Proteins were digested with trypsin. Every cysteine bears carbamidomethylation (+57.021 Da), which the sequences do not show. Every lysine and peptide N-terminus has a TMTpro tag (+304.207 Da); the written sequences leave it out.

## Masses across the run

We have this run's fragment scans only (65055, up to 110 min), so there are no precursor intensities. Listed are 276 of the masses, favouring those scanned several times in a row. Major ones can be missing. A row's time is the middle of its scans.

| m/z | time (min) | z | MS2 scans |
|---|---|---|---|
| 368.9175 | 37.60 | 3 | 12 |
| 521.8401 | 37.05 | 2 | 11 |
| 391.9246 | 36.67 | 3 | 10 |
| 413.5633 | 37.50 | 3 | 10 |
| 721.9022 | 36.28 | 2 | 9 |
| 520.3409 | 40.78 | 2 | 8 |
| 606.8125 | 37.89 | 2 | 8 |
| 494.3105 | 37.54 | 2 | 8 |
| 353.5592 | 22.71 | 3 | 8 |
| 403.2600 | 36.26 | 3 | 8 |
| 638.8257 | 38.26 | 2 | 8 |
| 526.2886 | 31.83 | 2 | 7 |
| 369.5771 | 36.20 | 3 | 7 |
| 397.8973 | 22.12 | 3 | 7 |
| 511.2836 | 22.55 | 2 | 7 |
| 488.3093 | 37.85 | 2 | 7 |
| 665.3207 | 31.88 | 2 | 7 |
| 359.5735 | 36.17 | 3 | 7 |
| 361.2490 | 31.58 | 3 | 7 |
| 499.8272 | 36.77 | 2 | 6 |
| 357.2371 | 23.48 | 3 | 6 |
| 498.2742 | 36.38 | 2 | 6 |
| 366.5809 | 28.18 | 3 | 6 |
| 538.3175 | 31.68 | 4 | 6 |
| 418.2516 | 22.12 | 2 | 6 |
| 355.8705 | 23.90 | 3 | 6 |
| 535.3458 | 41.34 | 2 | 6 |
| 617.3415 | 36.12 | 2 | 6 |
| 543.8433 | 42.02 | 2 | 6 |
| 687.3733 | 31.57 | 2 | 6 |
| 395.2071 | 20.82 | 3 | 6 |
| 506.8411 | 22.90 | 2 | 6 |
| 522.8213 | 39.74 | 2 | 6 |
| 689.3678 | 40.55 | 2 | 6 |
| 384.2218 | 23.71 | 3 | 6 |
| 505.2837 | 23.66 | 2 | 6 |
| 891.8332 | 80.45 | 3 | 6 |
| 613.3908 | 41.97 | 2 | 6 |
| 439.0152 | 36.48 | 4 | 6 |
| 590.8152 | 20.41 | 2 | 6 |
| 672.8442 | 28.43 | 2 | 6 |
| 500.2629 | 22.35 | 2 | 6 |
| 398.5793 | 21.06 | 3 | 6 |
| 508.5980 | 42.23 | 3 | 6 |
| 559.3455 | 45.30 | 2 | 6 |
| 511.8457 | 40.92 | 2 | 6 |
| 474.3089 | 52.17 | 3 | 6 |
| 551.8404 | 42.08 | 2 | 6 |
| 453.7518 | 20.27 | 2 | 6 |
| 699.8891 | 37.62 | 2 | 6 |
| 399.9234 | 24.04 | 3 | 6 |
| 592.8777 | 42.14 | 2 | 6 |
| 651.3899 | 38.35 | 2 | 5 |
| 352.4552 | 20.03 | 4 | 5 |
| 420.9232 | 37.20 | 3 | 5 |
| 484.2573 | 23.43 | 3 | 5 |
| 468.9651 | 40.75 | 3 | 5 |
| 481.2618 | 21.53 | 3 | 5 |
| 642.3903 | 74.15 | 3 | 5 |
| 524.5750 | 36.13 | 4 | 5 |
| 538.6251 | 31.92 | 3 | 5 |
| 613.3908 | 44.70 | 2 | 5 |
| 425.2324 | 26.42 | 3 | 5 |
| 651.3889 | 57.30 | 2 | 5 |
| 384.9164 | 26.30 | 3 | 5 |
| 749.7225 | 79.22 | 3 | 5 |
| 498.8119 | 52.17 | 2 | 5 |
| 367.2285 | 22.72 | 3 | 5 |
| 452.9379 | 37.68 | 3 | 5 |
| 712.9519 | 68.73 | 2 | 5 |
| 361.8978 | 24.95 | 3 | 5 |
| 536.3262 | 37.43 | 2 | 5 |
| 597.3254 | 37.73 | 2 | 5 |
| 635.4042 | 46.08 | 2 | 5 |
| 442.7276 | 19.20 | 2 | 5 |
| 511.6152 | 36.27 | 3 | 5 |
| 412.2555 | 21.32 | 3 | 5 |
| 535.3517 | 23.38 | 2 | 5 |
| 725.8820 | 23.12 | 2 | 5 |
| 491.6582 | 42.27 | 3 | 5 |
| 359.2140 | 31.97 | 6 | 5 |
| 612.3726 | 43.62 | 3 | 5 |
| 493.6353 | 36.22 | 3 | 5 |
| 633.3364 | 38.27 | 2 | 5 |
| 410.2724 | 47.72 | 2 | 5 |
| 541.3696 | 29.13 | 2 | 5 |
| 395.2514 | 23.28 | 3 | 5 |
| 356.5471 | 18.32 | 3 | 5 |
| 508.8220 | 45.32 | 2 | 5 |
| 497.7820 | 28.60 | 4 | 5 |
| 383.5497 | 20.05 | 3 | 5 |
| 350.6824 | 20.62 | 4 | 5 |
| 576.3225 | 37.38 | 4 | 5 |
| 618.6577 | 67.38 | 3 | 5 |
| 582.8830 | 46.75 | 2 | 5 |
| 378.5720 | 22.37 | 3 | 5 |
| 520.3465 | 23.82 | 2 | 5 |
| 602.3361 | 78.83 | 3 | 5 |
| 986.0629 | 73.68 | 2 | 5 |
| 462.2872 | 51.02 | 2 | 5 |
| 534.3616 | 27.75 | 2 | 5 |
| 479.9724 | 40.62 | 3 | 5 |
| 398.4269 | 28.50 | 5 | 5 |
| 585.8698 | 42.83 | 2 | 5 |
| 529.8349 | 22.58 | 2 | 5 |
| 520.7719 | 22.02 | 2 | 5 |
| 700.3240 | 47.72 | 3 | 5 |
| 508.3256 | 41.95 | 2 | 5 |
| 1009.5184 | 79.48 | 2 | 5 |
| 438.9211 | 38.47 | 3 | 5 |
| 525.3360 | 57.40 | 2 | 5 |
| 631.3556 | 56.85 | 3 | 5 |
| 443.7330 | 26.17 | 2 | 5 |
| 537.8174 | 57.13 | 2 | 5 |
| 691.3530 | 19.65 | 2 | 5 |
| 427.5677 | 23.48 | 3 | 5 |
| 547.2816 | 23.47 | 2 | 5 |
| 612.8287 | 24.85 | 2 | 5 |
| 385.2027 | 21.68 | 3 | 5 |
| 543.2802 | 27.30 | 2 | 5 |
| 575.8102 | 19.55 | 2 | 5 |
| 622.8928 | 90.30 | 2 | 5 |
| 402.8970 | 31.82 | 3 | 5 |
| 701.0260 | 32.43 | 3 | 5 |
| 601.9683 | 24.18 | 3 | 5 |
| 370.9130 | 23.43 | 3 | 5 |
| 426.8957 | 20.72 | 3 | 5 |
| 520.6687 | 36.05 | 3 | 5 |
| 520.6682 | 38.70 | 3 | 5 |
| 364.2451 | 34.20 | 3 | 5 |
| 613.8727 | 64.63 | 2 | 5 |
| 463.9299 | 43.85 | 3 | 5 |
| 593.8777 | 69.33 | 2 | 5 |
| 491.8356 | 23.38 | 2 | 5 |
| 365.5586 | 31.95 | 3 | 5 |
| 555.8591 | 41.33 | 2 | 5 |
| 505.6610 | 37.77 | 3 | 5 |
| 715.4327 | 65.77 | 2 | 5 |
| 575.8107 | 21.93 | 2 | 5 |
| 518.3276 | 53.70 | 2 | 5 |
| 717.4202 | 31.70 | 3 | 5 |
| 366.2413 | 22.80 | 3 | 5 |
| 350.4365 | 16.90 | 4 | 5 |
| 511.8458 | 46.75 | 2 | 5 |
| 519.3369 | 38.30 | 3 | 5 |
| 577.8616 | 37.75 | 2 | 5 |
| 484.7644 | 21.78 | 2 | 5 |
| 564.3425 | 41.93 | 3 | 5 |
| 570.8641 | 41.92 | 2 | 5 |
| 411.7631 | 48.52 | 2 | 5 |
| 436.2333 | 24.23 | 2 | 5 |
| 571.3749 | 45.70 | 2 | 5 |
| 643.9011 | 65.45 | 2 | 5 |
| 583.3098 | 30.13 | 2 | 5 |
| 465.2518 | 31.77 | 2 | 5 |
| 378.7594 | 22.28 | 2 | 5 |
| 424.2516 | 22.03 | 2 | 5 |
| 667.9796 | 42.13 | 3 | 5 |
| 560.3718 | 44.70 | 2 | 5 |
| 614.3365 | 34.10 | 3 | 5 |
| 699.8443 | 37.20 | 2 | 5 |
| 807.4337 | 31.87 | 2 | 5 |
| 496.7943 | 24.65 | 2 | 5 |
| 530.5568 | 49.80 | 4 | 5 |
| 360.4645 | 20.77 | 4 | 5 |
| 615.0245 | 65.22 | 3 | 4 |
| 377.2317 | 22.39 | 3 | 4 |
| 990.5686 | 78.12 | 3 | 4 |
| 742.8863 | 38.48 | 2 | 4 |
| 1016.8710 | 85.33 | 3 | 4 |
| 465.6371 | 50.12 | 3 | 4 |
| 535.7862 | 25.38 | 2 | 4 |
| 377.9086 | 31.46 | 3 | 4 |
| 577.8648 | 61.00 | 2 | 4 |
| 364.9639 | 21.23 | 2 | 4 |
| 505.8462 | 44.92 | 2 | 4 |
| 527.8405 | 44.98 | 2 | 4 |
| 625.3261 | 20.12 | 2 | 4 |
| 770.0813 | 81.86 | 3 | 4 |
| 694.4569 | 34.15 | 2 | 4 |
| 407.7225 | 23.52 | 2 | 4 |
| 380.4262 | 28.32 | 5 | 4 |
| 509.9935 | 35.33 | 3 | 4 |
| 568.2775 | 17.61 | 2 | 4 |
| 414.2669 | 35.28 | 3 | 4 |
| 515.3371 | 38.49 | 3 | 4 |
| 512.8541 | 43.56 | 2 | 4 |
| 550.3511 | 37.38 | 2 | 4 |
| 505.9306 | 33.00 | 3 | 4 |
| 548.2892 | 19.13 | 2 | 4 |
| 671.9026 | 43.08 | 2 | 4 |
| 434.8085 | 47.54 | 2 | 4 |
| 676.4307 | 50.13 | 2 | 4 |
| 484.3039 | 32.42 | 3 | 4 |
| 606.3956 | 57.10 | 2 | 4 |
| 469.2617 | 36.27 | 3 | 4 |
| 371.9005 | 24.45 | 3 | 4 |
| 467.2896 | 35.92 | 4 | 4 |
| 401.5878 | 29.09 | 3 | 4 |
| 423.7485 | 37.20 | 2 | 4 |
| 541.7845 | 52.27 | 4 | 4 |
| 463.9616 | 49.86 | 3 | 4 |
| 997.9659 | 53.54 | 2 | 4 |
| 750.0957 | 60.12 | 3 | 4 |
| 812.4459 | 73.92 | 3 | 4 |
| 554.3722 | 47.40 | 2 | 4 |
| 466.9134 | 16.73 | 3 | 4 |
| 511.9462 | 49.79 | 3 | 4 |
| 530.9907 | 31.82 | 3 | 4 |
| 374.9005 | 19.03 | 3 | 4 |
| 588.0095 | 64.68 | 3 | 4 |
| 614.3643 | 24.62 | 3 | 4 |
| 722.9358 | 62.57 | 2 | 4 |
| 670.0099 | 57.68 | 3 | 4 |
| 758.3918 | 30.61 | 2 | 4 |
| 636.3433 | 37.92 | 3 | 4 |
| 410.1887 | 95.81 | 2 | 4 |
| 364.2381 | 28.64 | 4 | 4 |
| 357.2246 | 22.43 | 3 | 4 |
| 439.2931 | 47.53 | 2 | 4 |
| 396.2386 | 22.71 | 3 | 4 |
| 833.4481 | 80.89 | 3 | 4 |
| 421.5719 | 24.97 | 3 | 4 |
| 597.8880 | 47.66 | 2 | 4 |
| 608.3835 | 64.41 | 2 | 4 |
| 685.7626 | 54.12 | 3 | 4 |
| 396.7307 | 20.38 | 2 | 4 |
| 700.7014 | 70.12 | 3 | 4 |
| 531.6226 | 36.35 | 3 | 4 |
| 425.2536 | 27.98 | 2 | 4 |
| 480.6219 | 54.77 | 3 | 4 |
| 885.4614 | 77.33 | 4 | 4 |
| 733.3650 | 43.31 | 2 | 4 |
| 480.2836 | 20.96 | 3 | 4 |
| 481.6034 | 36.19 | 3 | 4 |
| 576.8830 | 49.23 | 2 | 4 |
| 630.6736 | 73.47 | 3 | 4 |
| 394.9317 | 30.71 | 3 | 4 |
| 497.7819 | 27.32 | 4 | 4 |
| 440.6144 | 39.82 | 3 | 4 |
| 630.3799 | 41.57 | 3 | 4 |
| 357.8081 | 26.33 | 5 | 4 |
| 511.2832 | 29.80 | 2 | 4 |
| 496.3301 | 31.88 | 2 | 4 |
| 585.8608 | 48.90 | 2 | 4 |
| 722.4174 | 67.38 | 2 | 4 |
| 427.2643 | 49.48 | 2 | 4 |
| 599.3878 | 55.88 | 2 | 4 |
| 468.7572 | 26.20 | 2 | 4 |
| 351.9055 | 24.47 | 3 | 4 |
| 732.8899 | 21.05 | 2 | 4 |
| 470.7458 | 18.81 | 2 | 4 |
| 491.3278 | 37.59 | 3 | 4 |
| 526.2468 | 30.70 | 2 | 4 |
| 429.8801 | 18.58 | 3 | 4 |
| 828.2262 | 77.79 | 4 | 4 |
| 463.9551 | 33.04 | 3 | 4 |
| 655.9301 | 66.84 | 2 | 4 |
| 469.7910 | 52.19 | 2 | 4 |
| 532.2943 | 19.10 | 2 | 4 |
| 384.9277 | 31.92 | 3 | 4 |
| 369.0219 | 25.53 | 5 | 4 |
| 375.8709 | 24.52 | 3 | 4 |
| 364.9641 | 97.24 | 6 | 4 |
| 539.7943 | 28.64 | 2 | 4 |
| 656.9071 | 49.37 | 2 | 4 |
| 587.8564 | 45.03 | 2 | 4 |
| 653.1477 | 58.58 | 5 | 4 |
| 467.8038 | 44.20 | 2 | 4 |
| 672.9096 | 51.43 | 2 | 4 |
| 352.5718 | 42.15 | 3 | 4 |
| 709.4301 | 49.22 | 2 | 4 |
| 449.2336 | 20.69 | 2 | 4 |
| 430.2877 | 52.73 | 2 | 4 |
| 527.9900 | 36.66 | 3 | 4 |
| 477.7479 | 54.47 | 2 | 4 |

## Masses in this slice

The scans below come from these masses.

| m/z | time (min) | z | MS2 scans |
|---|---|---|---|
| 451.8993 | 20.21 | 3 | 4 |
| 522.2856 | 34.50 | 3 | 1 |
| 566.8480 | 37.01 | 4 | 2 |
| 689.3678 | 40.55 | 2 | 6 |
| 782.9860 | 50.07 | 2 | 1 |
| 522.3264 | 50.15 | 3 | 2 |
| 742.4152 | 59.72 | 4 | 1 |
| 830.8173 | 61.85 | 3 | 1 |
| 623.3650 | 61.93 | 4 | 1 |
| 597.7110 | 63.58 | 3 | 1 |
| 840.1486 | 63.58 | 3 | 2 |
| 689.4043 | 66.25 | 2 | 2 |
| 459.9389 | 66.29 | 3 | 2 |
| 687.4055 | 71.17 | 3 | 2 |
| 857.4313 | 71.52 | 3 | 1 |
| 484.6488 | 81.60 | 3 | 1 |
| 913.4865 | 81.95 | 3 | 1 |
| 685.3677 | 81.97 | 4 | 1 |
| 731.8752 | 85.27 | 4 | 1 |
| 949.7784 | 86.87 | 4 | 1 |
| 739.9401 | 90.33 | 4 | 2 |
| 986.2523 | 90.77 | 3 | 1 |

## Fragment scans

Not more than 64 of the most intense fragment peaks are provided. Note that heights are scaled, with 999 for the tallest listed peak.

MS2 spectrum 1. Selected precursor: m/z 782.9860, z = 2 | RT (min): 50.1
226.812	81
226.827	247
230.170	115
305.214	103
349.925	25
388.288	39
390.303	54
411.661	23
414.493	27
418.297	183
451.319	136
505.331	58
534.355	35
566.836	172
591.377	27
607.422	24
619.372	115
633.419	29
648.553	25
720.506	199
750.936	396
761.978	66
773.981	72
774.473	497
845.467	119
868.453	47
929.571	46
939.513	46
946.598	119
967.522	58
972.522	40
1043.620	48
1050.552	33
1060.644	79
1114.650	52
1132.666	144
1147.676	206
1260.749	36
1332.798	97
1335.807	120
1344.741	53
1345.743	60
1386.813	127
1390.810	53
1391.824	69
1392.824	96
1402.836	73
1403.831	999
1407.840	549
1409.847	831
Leading candidate: LSNPELRK (near certain)
Fragment matches: y1 451.319, y2 607.422, y3 720.506, y5 946.598, y6 1060.644, y7 1147.676, b1 418.297, b2 505.331, b3 619.372, b5 845.467, b7 1114.650, y5-NH3 929.571, y6-NH3 1043.620, a1 390.303, a3 591.377, precursor-H2O^2 773.981, precursor-NH3^2 774.473, intact tag 305.214

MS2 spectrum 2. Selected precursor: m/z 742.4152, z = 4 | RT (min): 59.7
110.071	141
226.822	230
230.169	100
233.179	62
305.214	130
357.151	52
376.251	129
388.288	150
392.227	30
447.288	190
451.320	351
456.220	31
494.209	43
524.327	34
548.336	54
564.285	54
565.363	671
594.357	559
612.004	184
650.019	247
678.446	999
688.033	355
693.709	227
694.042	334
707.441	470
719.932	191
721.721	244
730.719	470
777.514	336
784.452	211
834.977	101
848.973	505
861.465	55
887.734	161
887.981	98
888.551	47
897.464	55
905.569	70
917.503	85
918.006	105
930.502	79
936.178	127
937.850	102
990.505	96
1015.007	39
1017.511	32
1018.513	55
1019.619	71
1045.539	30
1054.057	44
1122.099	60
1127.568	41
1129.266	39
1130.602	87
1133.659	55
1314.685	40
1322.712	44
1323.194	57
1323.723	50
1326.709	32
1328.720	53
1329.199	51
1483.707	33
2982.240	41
Leading candidate: AAFIPSKDEEHNNQVLNK (near certain)
Fragment matches: y1 451.320, y2 565.363, y3 678.446, y4 777.514, y5 905.569, y6 1019.619, y7 1133.659, y13^3 721.721, y14^2 1130.602, b1 376.251, b2 447.288, b3 594.357, b4 707.441, b8^2 719.932, b9^2 784.452, b10^2 848.973, b11^2 917.503, b11^3 612.004, b12^3 650.019, b13^3 688.033, b14^3 730.719, y2-NH3 548.336, y5-NH3 888.551, y14-NH3^2 1122.099, internal-NNQ 357.151, internal-NNQV 456.220, internal-HNNQ 494.209, internal-PSKDE 861.465, internal-PSKDEE 990.505, imm(H) 110.071, intact tag 305.214, b11^2 13C 918.006

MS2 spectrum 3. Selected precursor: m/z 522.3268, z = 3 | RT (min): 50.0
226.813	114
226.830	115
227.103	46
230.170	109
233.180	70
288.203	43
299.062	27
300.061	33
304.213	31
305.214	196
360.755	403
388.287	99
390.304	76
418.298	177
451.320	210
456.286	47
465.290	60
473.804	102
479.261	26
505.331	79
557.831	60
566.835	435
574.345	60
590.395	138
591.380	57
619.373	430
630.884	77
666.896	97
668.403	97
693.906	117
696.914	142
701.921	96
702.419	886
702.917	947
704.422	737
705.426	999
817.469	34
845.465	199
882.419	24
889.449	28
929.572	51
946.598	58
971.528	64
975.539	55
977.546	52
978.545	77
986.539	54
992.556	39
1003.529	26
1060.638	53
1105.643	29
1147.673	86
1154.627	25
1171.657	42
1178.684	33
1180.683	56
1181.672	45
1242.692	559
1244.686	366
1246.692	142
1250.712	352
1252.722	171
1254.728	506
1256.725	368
Same neutral mass as scan 1, in a different charge state and at about the same time. The peaks in common include that scan's b1, b2, b3, b5, y1, y5, y6 and y7.
Leading candidate: LSNPELRK (near certain)
Fragment matches: y1 451.320, y2^2 304.213, y3^2 360.755, y5 946.598, y5^2 473.804, y6 1060.638, y7 1147.673, y7^2 574.345, b1 418.298, b2 505.331, b3 619.373, b5 845.465, b7^2 557.831, y2-NH3 590.395, y5-NH3 929.572, y5-NH3^2 465.290, a1 390.304, a3 591.380, a5 817.469, intact tag 305.214

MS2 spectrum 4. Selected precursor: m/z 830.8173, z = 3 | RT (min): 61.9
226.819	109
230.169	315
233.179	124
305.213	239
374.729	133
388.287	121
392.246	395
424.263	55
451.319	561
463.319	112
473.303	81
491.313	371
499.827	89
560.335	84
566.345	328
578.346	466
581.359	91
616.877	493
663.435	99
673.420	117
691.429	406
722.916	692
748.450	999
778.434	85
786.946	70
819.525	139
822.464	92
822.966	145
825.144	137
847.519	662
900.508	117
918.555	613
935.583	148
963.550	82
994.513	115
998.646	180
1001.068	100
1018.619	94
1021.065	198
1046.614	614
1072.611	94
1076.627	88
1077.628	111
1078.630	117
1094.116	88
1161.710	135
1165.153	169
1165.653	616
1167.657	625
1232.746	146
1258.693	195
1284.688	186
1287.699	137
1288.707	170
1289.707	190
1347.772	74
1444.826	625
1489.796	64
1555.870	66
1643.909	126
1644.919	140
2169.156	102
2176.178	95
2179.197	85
Leading candidate: SVSLGVAQPDAYKDK (near certain)
Fragment matches: y1 451.319, y2 566.345, y3 998.646, y3^2 499.827, y4 1161.710, y4^2 581.359, y5 1232.746, y5^2 616.877, y6 1347.772, y7 1444.826, y7^2 722.916, y8^2 786.946, y9 1643.909, y9^2 822.464, y11^2 900.508, b1 392.246, b2 491.313, b3 578.346, b4 691.429, b5 748.450, b6 847.519, b7 918.555, b8 1046.614, b10 1258.693, y8-NH3 1555.870, y8-NH3^2 778.434, b2-H2O 473.303, b3-H2O 560.335, b4-H2O 673.420, a2 463.319, a4 663.435, a6 819.525, a8 1018.619, precursor-NH3^3 825.144, internal-PDAYKD 994.513, intact tag 305.213, y9^2 13C 822.966, y9 13C 1644.919

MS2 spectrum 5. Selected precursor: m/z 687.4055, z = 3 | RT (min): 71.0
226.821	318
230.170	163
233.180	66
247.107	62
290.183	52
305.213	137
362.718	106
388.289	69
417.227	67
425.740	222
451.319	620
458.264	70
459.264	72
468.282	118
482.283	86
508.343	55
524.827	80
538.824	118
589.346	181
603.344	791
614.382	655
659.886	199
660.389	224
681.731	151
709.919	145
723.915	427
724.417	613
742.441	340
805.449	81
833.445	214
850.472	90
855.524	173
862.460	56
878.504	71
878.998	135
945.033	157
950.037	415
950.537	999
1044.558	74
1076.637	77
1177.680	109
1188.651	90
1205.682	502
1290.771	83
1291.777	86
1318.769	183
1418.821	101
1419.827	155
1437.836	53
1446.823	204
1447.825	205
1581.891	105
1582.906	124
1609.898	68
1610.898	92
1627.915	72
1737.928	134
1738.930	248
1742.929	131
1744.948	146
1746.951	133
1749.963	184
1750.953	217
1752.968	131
Leading candidate: YRPEILEIQYK (near certain)
Fragment matches: y1 451.319, y2 614.382, y3 742.441, y4 855.524, b1 468.282, b4 850.472, b4^2 425.740, b5^2 482.283, b6 1076.637, b6^2 538.824, b7 1205.682, b7^2 603.344, b8 1318.769, b8^2 659.886, b9 1446.823, b9^2 723.915, b10 1609.898, b10^2 805.449, y9-H2O 1418.821, y9-H2O^2 709.919, b4-NH3 833.445, b4-NH3^2 417.227, b7-NH3 1188.651, a7 1177.680, a8 1290.771, a10 1581.891, precursor-NH3^3 681.731, intact tag 305.213, b8^2 13C 660.389, b9^2 13C 724.417, a8 13C 1291.777, y9-H2O 13C 1419.827, b9 13C 1447.825, a10 13C 1582.906, b10 13C 1610.898

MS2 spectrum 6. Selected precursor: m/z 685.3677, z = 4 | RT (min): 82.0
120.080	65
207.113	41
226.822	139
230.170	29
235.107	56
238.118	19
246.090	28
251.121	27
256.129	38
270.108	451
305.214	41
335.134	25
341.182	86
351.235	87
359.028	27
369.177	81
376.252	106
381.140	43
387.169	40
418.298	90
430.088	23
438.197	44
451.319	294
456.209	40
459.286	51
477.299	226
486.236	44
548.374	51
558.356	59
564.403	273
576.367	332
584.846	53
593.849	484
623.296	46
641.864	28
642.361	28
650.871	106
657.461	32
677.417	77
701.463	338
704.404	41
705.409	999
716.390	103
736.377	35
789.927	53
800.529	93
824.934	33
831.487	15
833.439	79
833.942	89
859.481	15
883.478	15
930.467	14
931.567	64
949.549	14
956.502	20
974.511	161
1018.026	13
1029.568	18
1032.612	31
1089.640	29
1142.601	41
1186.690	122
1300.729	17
Leading candidate: ATVEPGDVSFMNPGTMVHLK (near certain)
Fragment matches: y1 451.319, y2 564.403, y3 701.463, y3^2 351.235, y4 800.529, y5 931.567, y6 1032.612, y7 1089.640, y8 1186.690, y8^2 593.849, y9 1300.729, y9^2 650.871, y10^2 716.390, y11^2 789.927, y12^2 833.439, b1 376.252, b2 477.299, b3 576.367, b4 705.409, b6 859.481, b7 974.511, y8-H2O^2 584.846, y9-H2O^2 641.864, y9-NH3^2 642.361, y12-NH3^2 824.934, b2-H2O 459.286, b3-H2O 558.356, b7-H2O 956.502, b9-H2O 1142.601, a3 548.374, a4 677.417, a6 831.487, internal-SF-CO 207.113, internal-SF 235.107, internal-PGT-H2O 238.118, internal-MN 246.090, internal-PGT 256.129, internal-PGD 270.108, internal-PGDV 369.177, internal-PGTM 387.169, internal-PGDVS 456.209, internal-PGTMV 486.236, internal-PGTMVH 623.296, imm(F) 120.080, intact tag 305.214, y12^2 13C 833.942

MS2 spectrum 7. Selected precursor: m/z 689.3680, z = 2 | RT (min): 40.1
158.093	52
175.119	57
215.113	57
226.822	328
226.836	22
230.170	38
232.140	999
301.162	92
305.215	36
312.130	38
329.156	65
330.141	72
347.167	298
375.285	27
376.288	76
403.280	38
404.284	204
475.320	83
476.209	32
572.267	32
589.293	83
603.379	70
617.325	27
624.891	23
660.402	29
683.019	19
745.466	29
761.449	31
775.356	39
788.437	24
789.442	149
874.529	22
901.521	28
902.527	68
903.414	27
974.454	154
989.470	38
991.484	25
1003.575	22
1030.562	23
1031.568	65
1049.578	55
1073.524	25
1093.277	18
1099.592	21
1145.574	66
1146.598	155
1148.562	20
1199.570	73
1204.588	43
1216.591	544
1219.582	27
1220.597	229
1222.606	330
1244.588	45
Leading candidate: VAQGELEN(+0.98)GR (near certain)
Fragment matches: y1 175.119, y2 232.140, y3 347.167, y4 476.209, y5 589.293, y7 775.356, y8 903.414, y9 974.454, b1 404.284, b2 475.320, b3 603.379, b4 660.402, b5 789.442, b6 902.527, b7 1031.568, b8 1146.598, y1-NH3 158.093, y2-NH3 215.113, y3-H2O 329.156, y3-NH3 330.141, y5-NH3 572.267, a1 376.288, a5 761.449, a6 874.529, a7 1003.575, intact tag 305.215

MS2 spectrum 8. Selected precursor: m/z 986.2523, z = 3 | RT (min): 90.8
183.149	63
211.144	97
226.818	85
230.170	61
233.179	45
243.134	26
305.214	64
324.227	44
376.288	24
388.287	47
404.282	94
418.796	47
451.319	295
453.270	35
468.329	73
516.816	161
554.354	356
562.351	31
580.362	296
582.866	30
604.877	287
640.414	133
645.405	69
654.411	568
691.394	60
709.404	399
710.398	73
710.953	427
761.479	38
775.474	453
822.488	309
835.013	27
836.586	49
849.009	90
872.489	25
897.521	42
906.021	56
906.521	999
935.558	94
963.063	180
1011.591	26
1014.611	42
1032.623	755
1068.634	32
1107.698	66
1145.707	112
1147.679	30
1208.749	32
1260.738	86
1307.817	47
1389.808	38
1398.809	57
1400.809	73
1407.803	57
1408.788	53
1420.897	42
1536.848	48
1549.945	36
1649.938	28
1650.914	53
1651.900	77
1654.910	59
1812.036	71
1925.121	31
Leading candidate: VKVGDTVIEFDLPLLEEK (near certain)
Fragment matches: y1 451.319, y2 580.362, y3 709.404, y4 822.488, y6 1032.623, y6^2 516.816, y7 1145.707, y8 1260.738, y9 1407.803, y10 1536.848, y11 1649.938, b1 404.282, b2 836.586, b2^2 418.796, b3^2 468.329, b5 1107.698, b5^2 554.354, b6 1208.749, b6^2 604.877, b7 1307.817, b7^2 654.411, b8 1420.897, b8^2 710.953, b9 1549.945, b9^2 775.474, b10^2 849.009, b11 1812.036, b11^2 906.521, b12 1925.121, b12^2 963.063, b13^2 1011.591, y2-H2O 562.351, y3-H2O 691.394, y6-H2O 1014.611, b7-H2O^2 645.405, b11-H2O^2 897.521, a1 376.288, internal-LP-CO 183.149, internal-LP 211.144, internal-IE 243.134, internal-LPL 324.227, internal-PLLE 453.270, intact tag 305.214

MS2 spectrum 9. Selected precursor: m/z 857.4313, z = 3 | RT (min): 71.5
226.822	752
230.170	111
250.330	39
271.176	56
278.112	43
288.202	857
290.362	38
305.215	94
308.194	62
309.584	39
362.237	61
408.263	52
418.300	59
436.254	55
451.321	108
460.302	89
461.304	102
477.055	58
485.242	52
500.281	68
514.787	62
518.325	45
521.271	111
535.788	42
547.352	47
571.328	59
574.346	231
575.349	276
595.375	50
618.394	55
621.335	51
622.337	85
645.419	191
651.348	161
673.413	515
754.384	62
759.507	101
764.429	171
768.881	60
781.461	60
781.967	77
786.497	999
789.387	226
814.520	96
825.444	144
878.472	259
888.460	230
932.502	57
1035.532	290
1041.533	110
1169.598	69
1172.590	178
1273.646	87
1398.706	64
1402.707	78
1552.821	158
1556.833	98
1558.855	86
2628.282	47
Leading candidate: MTNLNYQQTHFVMSAPDIR (near certain)
Fragment matches: y2 288.202, y4 500.281, y5 571.328, y7 789.387, y8 888.460, y9 1035.532, y10 1172.590, y11 1273.646, b1 436.254, b3 651.348, b4 764.429, b5 878.472, b6 1041.533, b7 1169.598, b9 1398.706, y2-NH3 271.176, a1 408.263, intact tag 305.215

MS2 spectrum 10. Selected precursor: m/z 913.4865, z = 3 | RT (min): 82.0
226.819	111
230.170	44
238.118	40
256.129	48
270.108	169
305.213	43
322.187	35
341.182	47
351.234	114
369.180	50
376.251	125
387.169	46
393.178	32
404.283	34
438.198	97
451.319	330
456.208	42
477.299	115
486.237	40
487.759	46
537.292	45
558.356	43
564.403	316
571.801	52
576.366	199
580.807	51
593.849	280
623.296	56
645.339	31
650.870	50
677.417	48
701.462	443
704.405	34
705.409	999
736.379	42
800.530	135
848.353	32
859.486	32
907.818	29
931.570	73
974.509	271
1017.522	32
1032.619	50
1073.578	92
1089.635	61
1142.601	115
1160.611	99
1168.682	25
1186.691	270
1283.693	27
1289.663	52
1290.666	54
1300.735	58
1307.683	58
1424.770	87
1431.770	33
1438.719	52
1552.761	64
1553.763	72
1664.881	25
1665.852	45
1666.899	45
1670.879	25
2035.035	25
The same neutral mass as scan 6, at another charge and at about the same time. Shared peaks include scan 6's y4, y5, y6, y7, y8, y8^2, y9 and y9^2.
Leading candidate: ATVEPGDVSFMNPGTMVHLK (near certain)
Fragment matches: y1 451.319, y2 564.403, y3 701.462, y3^2 351.234, y4 800.530, y5 931.570, y6 1032.619, y7 1089.635, y8 1186.691, y8^2 593.849, y9 1300.735, y9^2 650.870, y10 1431.770, y16^2 1017.522, b1 376.251, b2 477.299, b3 576.366, b4 705.409, b6 859.486, b7 974.509, b8 1073.578, b9 1160.611, b10 1307.683, b11 1438.719, b12 1552.761, y8-H2O 1168.682, b3-H2O 558.356, b9-H2O 1142.601, b10-H2O 1289.663, a4 677.417, precursor-NH3^3 907.818, internal-PGT-H2O 238.118, internal-PGT 256.129, internal-PGD 270.108, internal-PGTM 387.169, internal-PGDVS 456.208, internal-PGTMV 486.237, internal-PGTMVH 623.296, intact tag 305.213, b10-H2O 13C 1290.666, b12 13C 1553.763

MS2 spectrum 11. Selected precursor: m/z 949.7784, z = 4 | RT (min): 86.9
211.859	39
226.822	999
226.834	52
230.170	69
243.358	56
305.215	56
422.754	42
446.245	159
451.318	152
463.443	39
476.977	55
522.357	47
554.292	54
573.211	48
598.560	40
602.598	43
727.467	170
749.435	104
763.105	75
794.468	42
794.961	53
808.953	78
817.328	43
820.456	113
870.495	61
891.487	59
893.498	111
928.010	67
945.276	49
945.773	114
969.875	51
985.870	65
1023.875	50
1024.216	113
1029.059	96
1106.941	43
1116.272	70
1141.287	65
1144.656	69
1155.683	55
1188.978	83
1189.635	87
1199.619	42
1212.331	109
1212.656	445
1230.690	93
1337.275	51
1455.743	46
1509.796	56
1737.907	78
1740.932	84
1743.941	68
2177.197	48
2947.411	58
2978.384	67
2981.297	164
Leading candidate: AGTTGQAFSLVGDKDIESLGRIEDYLK (very likely)
Fragment matches: y1 451.318, y3 727.467, y10^2 749.435, y12^2 870.495, y13^2 928.010, y14^3 763.105, b6 820.456, b7 891.487, b13 1509.796, b15^2 1029.059, b24^3 1023.875, precursor-H2O^4 945.276, intact tag 305.215, b24^3 13C 1024.216

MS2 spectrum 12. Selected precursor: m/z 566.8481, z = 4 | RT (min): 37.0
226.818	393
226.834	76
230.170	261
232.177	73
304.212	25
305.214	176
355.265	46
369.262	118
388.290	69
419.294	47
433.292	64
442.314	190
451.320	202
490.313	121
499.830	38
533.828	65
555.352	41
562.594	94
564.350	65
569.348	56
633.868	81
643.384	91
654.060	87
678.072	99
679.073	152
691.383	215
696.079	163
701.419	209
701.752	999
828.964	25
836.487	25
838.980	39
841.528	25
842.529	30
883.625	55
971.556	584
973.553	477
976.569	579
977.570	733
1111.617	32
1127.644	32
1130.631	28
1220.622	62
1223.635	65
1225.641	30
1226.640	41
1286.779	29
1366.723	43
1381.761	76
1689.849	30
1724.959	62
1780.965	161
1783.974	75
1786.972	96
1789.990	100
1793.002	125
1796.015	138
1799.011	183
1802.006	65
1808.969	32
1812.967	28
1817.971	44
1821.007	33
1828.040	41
Leading candidate: KGANSAEDKK (near certain)
Fragment matches: y1 451.320, y2 883.625, y2^2 442.314, y3^2 499.830, y4^2 564.350, y6^2 643.384, b1^2 369.262, b3^2 433.292, b4^2 490.313, b5^2 533.828, b6^2 569.348, b7^2 633.868, b8 1381.761, b8^2 691.383, precursor-NH3^4 562.594, intact tag 305.214

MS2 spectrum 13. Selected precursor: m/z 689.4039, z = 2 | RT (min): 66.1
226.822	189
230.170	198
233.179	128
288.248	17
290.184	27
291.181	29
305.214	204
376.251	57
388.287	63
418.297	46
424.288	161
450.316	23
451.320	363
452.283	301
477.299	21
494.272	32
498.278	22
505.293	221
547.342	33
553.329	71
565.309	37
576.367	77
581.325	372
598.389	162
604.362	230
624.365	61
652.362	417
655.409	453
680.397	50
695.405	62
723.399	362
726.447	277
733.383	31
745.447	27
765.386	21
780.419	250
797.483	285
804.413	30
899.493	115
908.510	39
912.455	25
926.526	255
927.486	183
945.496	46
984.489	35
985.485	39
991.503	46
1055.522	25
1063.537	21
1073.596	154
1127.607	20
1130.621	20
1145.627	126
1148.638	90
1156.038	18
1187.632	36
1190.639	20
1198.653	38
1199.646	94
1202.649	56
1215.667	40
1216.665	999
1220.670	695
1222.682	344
Leading candidate: FEAAGFK (near certain)
Fragment matches: y1 451.320, y2 598.389, y3 655.409, y4 726.447, y5 797.483, y6 926.526, b1 452.283, b2 581.325, b3 652.362, b4 723.399, b5 780.419, b6 927.486, y6-H2O 908.510, a1 424.288, a2 553.329, a3 624.365, a4 695.405, a6 899.493, precursor-H2O^2 680.397, intact tag 305.214

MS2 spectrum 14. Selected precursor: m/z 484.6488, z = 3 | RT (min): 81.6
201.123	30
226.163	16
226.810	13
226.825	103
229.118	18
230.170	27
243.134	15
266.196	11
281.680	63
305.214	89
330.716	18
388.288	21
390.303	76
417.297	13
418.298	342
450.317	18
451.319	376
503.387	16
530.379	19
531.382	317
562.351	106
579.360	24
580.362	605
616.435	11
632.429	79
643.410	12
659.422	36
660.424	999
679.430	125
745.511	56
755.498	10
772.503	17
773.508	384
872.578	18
Leading candidate: IIELVEK (near certain)
Fragment matches: y1 451.319, y1^2 226.163, y2 580.362, y3 679.430, b1 418.298, b2 531.382, b3 660.424, b4 773.508, b5 872.578, y2-H2O 562.351, y2-H2O^2 281.680, b4-H2O 755.498, a1 390.303, a2 503.387, a3 632.429, a4 745.511, internal-VE-CO 201.123, internal-VE 229.118, internal-IE 243.134, intact tag 305.214

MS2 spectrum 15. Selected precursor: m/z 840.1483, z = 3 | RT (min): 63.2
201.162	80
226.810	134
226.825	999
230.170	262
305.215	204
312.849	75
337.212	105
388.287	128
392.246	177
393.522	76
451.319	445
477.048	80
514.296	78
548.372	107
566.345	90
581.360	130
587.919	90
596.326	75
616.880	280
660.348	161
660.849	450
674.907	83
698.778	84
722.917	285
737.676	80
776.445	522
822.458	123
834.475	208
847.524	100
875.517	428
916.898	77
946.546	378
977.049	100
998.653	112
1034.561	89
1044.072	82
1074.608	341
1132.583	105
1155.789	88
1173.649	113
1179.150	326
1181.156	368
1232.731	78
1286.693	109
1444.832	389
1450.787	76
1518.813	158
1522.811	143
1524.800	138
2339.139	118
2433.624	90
Relative to scan 4, this peptide measures about 27.99 Da heavier. The peaks in common include scan 4's y2, y3, y4^2, y5, y5^2, y7, y7^2 and y9^2. Moved by the same mass: that scan's b5 to 776.445, b6 to 875.517, b7 to 946.546, b8 to 1074.608, b10 to 1286.693.
Leading candidate: SVS(+27.99)LGVAQPDAYKDK (very likely)
Fragment matches: y1 451.319, y2 566.345, y3 998.653, y4^2 581.360, y5 1232.731, y5^2 616.880, y7 1444.832, y7^2 722.917, y9^2 822.458, b1 392.246, b5 776.445, b6 875.517, b7 946.546, b8 1074.608, b10 1286.693, b13^2 977.049, b14^2 1034.561, a6 847.524, precursor-NH3^3 834.475, intact tag 305.215

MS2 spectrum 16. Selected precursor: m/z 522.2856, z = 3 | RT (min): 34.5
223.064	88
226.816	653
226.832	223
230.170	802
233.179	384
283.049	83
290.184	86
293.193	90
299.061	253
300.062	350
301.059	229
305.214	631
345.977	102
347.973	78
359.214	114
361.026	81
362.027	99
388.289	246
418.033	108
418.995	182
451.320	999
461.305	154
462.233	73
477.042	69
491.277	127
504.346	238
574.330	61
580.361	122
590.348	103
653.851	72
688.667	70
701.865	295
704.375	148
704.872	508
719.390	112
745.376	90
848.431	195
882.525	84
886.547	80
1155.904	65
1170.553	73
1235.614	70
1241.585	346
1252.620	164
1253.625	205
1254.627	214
Leading candidate: ADVEEHEK (very likely)
Fragment matches: y1 451.320, y2 580.361, y3^2 359.214, b2 491.277, b3 590.348, b4 719.390, b5 848.431, intact tag 305.214

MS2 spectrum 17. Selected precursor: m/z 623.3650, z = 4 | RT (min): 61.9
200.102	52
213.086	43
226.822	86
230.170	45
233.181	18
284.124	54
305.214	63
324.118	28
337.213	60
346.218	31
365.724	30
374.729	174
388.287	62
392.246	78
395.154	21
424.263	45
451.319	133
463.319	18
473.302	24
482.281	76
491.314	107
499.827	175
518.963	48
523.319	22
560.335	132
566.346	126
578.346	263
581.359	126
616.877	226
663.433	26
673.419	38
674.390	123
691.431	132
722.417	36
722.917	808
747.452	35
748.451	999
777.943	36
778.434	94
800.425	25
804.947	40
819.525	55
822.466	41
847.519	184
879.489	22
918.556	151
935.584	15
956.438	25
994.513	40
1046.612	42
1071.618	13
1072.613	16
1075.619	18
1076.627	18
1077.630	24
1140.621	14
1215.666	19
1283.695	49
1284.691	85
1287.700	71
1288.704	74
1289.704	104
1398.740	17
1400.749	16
Same neutral mass as scan 4, at another charge and at about the same time. Recurring here: scan 4's b8, y1, y2, y3^2, y4^2, y5^2, y7^2 and y9^2.
Leading candidate: SVSLGVAQPDAYKDK (near certain)
Fragment matches: y1 451.319, y2 566.346, y3^2 499.827, y4^2 581.359, y5^2 616.877, y6^2 674.390, y7^2 722.917, y7^3 482.281, y9^2 822.466, b1 392.246, b2 491.314, b3 578.346, b4 691.431, b5 748.451, b6 847.519, b7 918.556, b8 1046.612, y8-H2O^2 777.943, y8-NH3^2 778.434, b2-H2O 473.302, b3-H2O 560.335, b4-H2O 673.419, a2 463.319, a4 663.433, a6 819.525, internal-AQ 200.102, internal-PD 213.086, internal-PDA 284.124, internal-PDAYK 879.489, internal-PDAYKD 994.513, intact tag 305.214

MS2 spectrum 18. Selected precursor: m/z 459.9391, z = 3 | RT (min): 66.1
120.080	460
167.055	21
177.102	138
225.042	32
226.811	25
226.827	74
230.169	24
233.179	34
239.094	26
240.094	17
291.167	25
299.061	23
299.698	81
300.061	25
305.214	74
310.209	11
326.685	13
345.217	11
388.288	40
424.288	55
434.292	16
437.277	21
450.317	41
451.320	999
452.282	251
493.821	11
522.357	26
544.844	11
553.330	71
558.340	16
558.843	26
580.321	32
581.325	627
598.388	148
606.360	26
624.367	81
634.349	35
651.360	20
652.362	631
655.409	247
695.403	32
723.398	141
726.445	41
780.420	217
The same neutral mass as scan 13, in a different charge state and at about the same time. The peaks in common include that scan's b2, b3, b4, b5, y1, y2, y3 and y4.
Leading candidate: FEAAGFK (near certain)
Fragment matches: y1 451.320, y2 598.388, y2^2 299.698, y3 655.409, y4 726.445, b1 452.282, b2 581.325, b3 652.362, b4 723.398, b5 780.420, y1-NH3 434.292, b3-H2O 634.349, a1 424.288, a2 553.330, a3 624.367, a4 695.403, imm(F) 120.080, intact tag 305.214

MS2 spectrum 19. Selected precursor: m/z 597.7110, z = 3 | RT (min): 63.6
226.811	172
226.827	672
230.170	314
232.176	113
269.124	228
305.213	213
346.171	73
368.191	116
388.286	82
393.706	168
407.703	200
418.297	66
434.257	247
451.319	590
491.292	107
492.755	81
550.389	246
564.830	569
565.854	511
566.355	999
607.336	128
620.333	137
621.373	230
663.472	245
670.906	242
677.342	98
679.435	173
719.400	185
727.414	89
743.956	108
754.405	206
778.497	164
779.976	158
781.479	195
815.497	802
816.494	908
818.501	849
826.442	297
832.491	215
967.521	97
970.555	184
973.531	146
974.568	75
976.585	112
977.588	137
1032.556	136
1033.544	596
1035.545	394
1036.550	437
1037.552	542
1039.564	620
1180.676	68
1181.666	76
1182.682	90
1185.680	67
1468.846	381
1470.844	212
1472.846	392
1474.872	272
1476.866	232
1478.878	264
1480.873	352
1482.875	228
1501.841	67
Leading candidate: EFKDIVK (near certain)
Fragment matches: y1 451.319, y2 550.389, y3 663.472, y4 778.497, y6^2 679.435, b1 434.257, b4^2 564.830, b5^2 621.373, b6^2 670.906, intact tag 305.213

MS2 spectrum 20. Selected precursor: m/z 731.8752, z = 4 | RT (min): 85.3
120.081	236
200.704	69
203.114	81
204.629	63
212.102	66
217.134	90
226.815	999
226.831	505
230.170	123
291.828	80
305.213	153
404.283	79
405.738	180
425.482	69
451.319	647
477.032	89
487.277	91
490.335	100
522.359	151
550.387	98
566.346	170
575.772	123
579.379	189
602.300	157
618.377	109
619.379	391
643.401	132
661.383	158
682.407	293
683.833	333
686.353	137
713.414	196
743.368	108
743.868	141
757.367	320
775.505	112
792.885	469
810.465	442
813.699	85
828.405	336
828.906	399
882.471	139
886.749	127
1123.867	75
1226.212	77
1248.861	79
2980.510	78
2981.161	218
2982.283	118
Leading candidate: TIYPHGDDYFAAMNLTPFDK (near certain)
Fragment matches: y1 451.319, y2 566.346, y3 713.414, y4 810.465, y4^2 405.738, b3 682.407, b6^2 487.277, b8^2 602.300, b9^2 683.833, b10^2 757.367, b11^2 792.885, b12^2 828.405, imm(F) 120.081, intact tag 305.213, b12^2 13C 828.906

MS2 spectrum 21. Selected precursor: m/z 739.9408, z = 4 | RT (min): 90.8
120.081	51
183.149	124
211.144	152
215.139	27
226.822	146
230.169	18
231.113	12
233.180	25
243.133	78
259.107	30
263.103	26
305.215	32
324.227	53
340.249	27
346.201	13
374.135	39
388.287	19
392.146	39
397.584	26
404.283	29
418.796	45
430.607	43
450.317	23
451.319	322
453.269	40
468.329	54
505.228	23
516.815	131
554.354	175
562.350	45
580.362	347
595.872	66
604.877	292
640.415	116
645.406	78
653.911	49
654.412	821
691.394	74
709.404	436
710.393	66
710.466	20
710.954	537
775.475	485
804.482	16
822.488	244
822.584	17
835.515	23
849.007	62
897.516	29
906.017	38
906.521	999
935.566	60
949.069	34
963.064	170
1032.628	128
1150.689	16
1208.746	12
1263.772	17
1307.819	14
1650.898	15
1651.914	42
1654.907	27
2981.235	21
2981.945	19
Same neutral mass as scan 8, at another charge and at about the same time. The peaks in common include scan 8's b11^2, b12^2, y1, y2, y3, y4, y6 and y6^2.
Leading candidate: VKVGDTVIEFDLPLLEEK (near certain)
Fragment matches: y1 451.319, y2 580.362, y3 709.404, y4 822.488, y5 935.566, y6 1032.628, y6^2 516.815, b1 404.283, b2^2 418.796, b3^2 468.329, b5^2 554.354, b6 1208.746, b6^2 604.877, b7 1307.819, b7^2 654.412, b8^2 710.954, b9^2 775.475, b10^2 849.007, b11^2 906.521, b12^2 963.064, y2-H2O 562.350, y3-H2O 691.394, y3-H2O^2 346.201, y4-H2O 804.482, b6-H2O^2 595.872, b7-H2O^2 645.406, b11-H2O^2 897.516, internal-LP-CO 183.149, internal-LP 211.144, internal-IE-CO 215.139, internal-IE 243.133, internal-FD 263.103, internal-LPL 324.227, internal-EFD-H2O 374.135, internal-EFD 392.146, internal-PLLE 453.269, internal-IEFD 505.228, imm(F) 120.081, intact tag 305.215

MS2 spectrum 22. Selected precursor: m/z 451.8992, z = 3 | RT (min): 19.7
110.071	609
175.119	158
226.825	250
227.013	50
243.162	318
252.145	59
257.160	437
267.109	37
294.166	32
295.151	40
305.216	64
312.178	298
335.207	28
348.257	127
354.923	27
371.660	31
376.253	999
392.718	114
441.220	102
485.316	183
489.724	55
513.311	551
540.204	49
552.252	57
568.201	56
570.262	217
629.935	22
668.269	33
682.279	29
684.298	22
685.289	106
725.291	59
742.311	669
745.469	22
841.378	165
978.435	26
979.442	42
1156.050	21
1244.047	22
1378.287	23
Leading candidate: AHVGDEEHR (near certain)
Fragment matches: y1 175.119, y2 312.178, y3 441.220, y4 570.262, y5 685.289, y6 742.311, y6^2 371.660, y7 841.378, y8 978.435, y8^2 489.724, b1 376.253, b2 513.311, b2^2 257.160, b4^2 335.207, b5^2 392.718, y2-H2O 294.166, y2-NH3 295.151, y4-H2O 552.252, y5-NH3 668.269, y6-NH3 725.291, a1 348.257, a2 485.316, internal-EH 267.109, imm(H) 110.071, intact tag 305.216

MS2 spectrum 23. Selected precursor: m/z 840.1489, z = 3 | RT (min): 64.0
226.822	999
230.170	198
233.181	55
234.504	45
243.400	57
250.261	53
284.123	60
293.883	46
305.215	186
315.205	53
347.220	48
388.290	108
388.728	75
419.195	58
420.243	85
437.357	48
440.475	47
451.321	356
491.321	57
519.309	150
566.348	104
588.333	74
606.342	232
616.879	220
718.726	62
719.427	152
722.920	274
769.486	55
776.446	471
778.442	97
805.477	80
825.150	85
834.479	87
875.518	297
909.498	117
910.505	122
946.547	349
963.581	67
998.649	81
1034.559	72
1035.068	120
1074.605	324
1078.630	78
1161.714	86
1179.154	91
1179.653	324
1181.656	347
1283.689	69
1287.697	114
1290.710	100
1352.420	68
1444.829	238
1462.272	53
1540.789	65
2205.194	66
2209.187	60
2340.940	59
Same precursor as scan 15. A modification may sit on another residue here, which would move the fragments between the two sites. Shared peaks include that scan's b8, b14^2, y1, y2, y3, y5^2, y7 and y7^2.
Leading candidate: S(+27.99)VSLGVAQPDAYKDK (very likely)
Fragment matches: y1 451.321, y2 566.348, y3 998.649, y4 1161.714, y5^2 616.879, y7 1444.829, y7^2 722.920, b1 420.243, b2 519.309, b3 606.342, b4 719.427, b5 776.446, b6 875.518, b7 946.547, b8 1074.605, b14^2 1034.559, y8-NH3^2 778.442, b3-H2O 588.333, precursor-NH3^3 834.479, internal-PDA 284.123, intact tag 305.215, b14^2 13C 1035.068

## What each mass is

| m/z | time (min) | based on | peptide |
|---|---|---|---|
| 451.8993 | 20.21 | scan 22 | AHVGDEEHR |
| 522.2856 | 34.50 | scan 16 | ADVEEHEK |
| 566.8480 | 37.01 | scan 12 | KGANSAEDKK |
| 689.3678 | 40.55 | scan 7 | VAQGELEN(+0.98)GR |
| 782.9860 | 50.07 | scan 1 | LSNPELRK |
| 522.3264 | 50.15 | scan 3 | LSNPELRK |
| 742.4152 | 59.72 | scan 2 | AAFIPSKDEEHNNQVLNK |
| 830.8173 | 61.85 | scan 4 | SVSLGVAQPDAYKDK |
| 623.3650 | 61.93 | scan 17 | SVSLGVAQPDAYKDK |
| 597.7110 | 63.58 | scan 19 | EFKDIVK |
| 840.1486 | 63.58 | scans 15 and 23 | S(+27.99)VSLGVAQPDAYKDK |
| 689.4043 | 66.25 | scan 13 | FEAAGFK |
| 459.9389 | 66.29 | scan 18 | FEAAGFK |
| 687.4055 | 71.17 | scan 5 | YRPEILEIQYK |
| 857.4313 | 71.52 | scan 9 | MTNLNYQQTHFVMSAPDIR |
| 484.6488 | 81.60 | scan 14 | IIELVEK |
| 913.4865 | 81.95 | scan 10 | ATVEPGDVSFMNPGTMVHLK |
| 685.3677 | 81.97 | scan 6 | ATVEPGDVSFMNPGTMVHLK |
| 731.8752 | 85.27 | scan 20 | TIYPHGDDYFAAMNLTPFDK |
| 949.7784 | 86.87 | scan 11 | AGTTGQAFSLVGDKDIESLGRIEDYLK |
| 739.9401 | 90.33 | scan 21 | VKVGDTVIEFDLPLLEEK |
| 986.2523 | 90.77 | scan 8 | VKVGDTVIEFDLPLLEEK |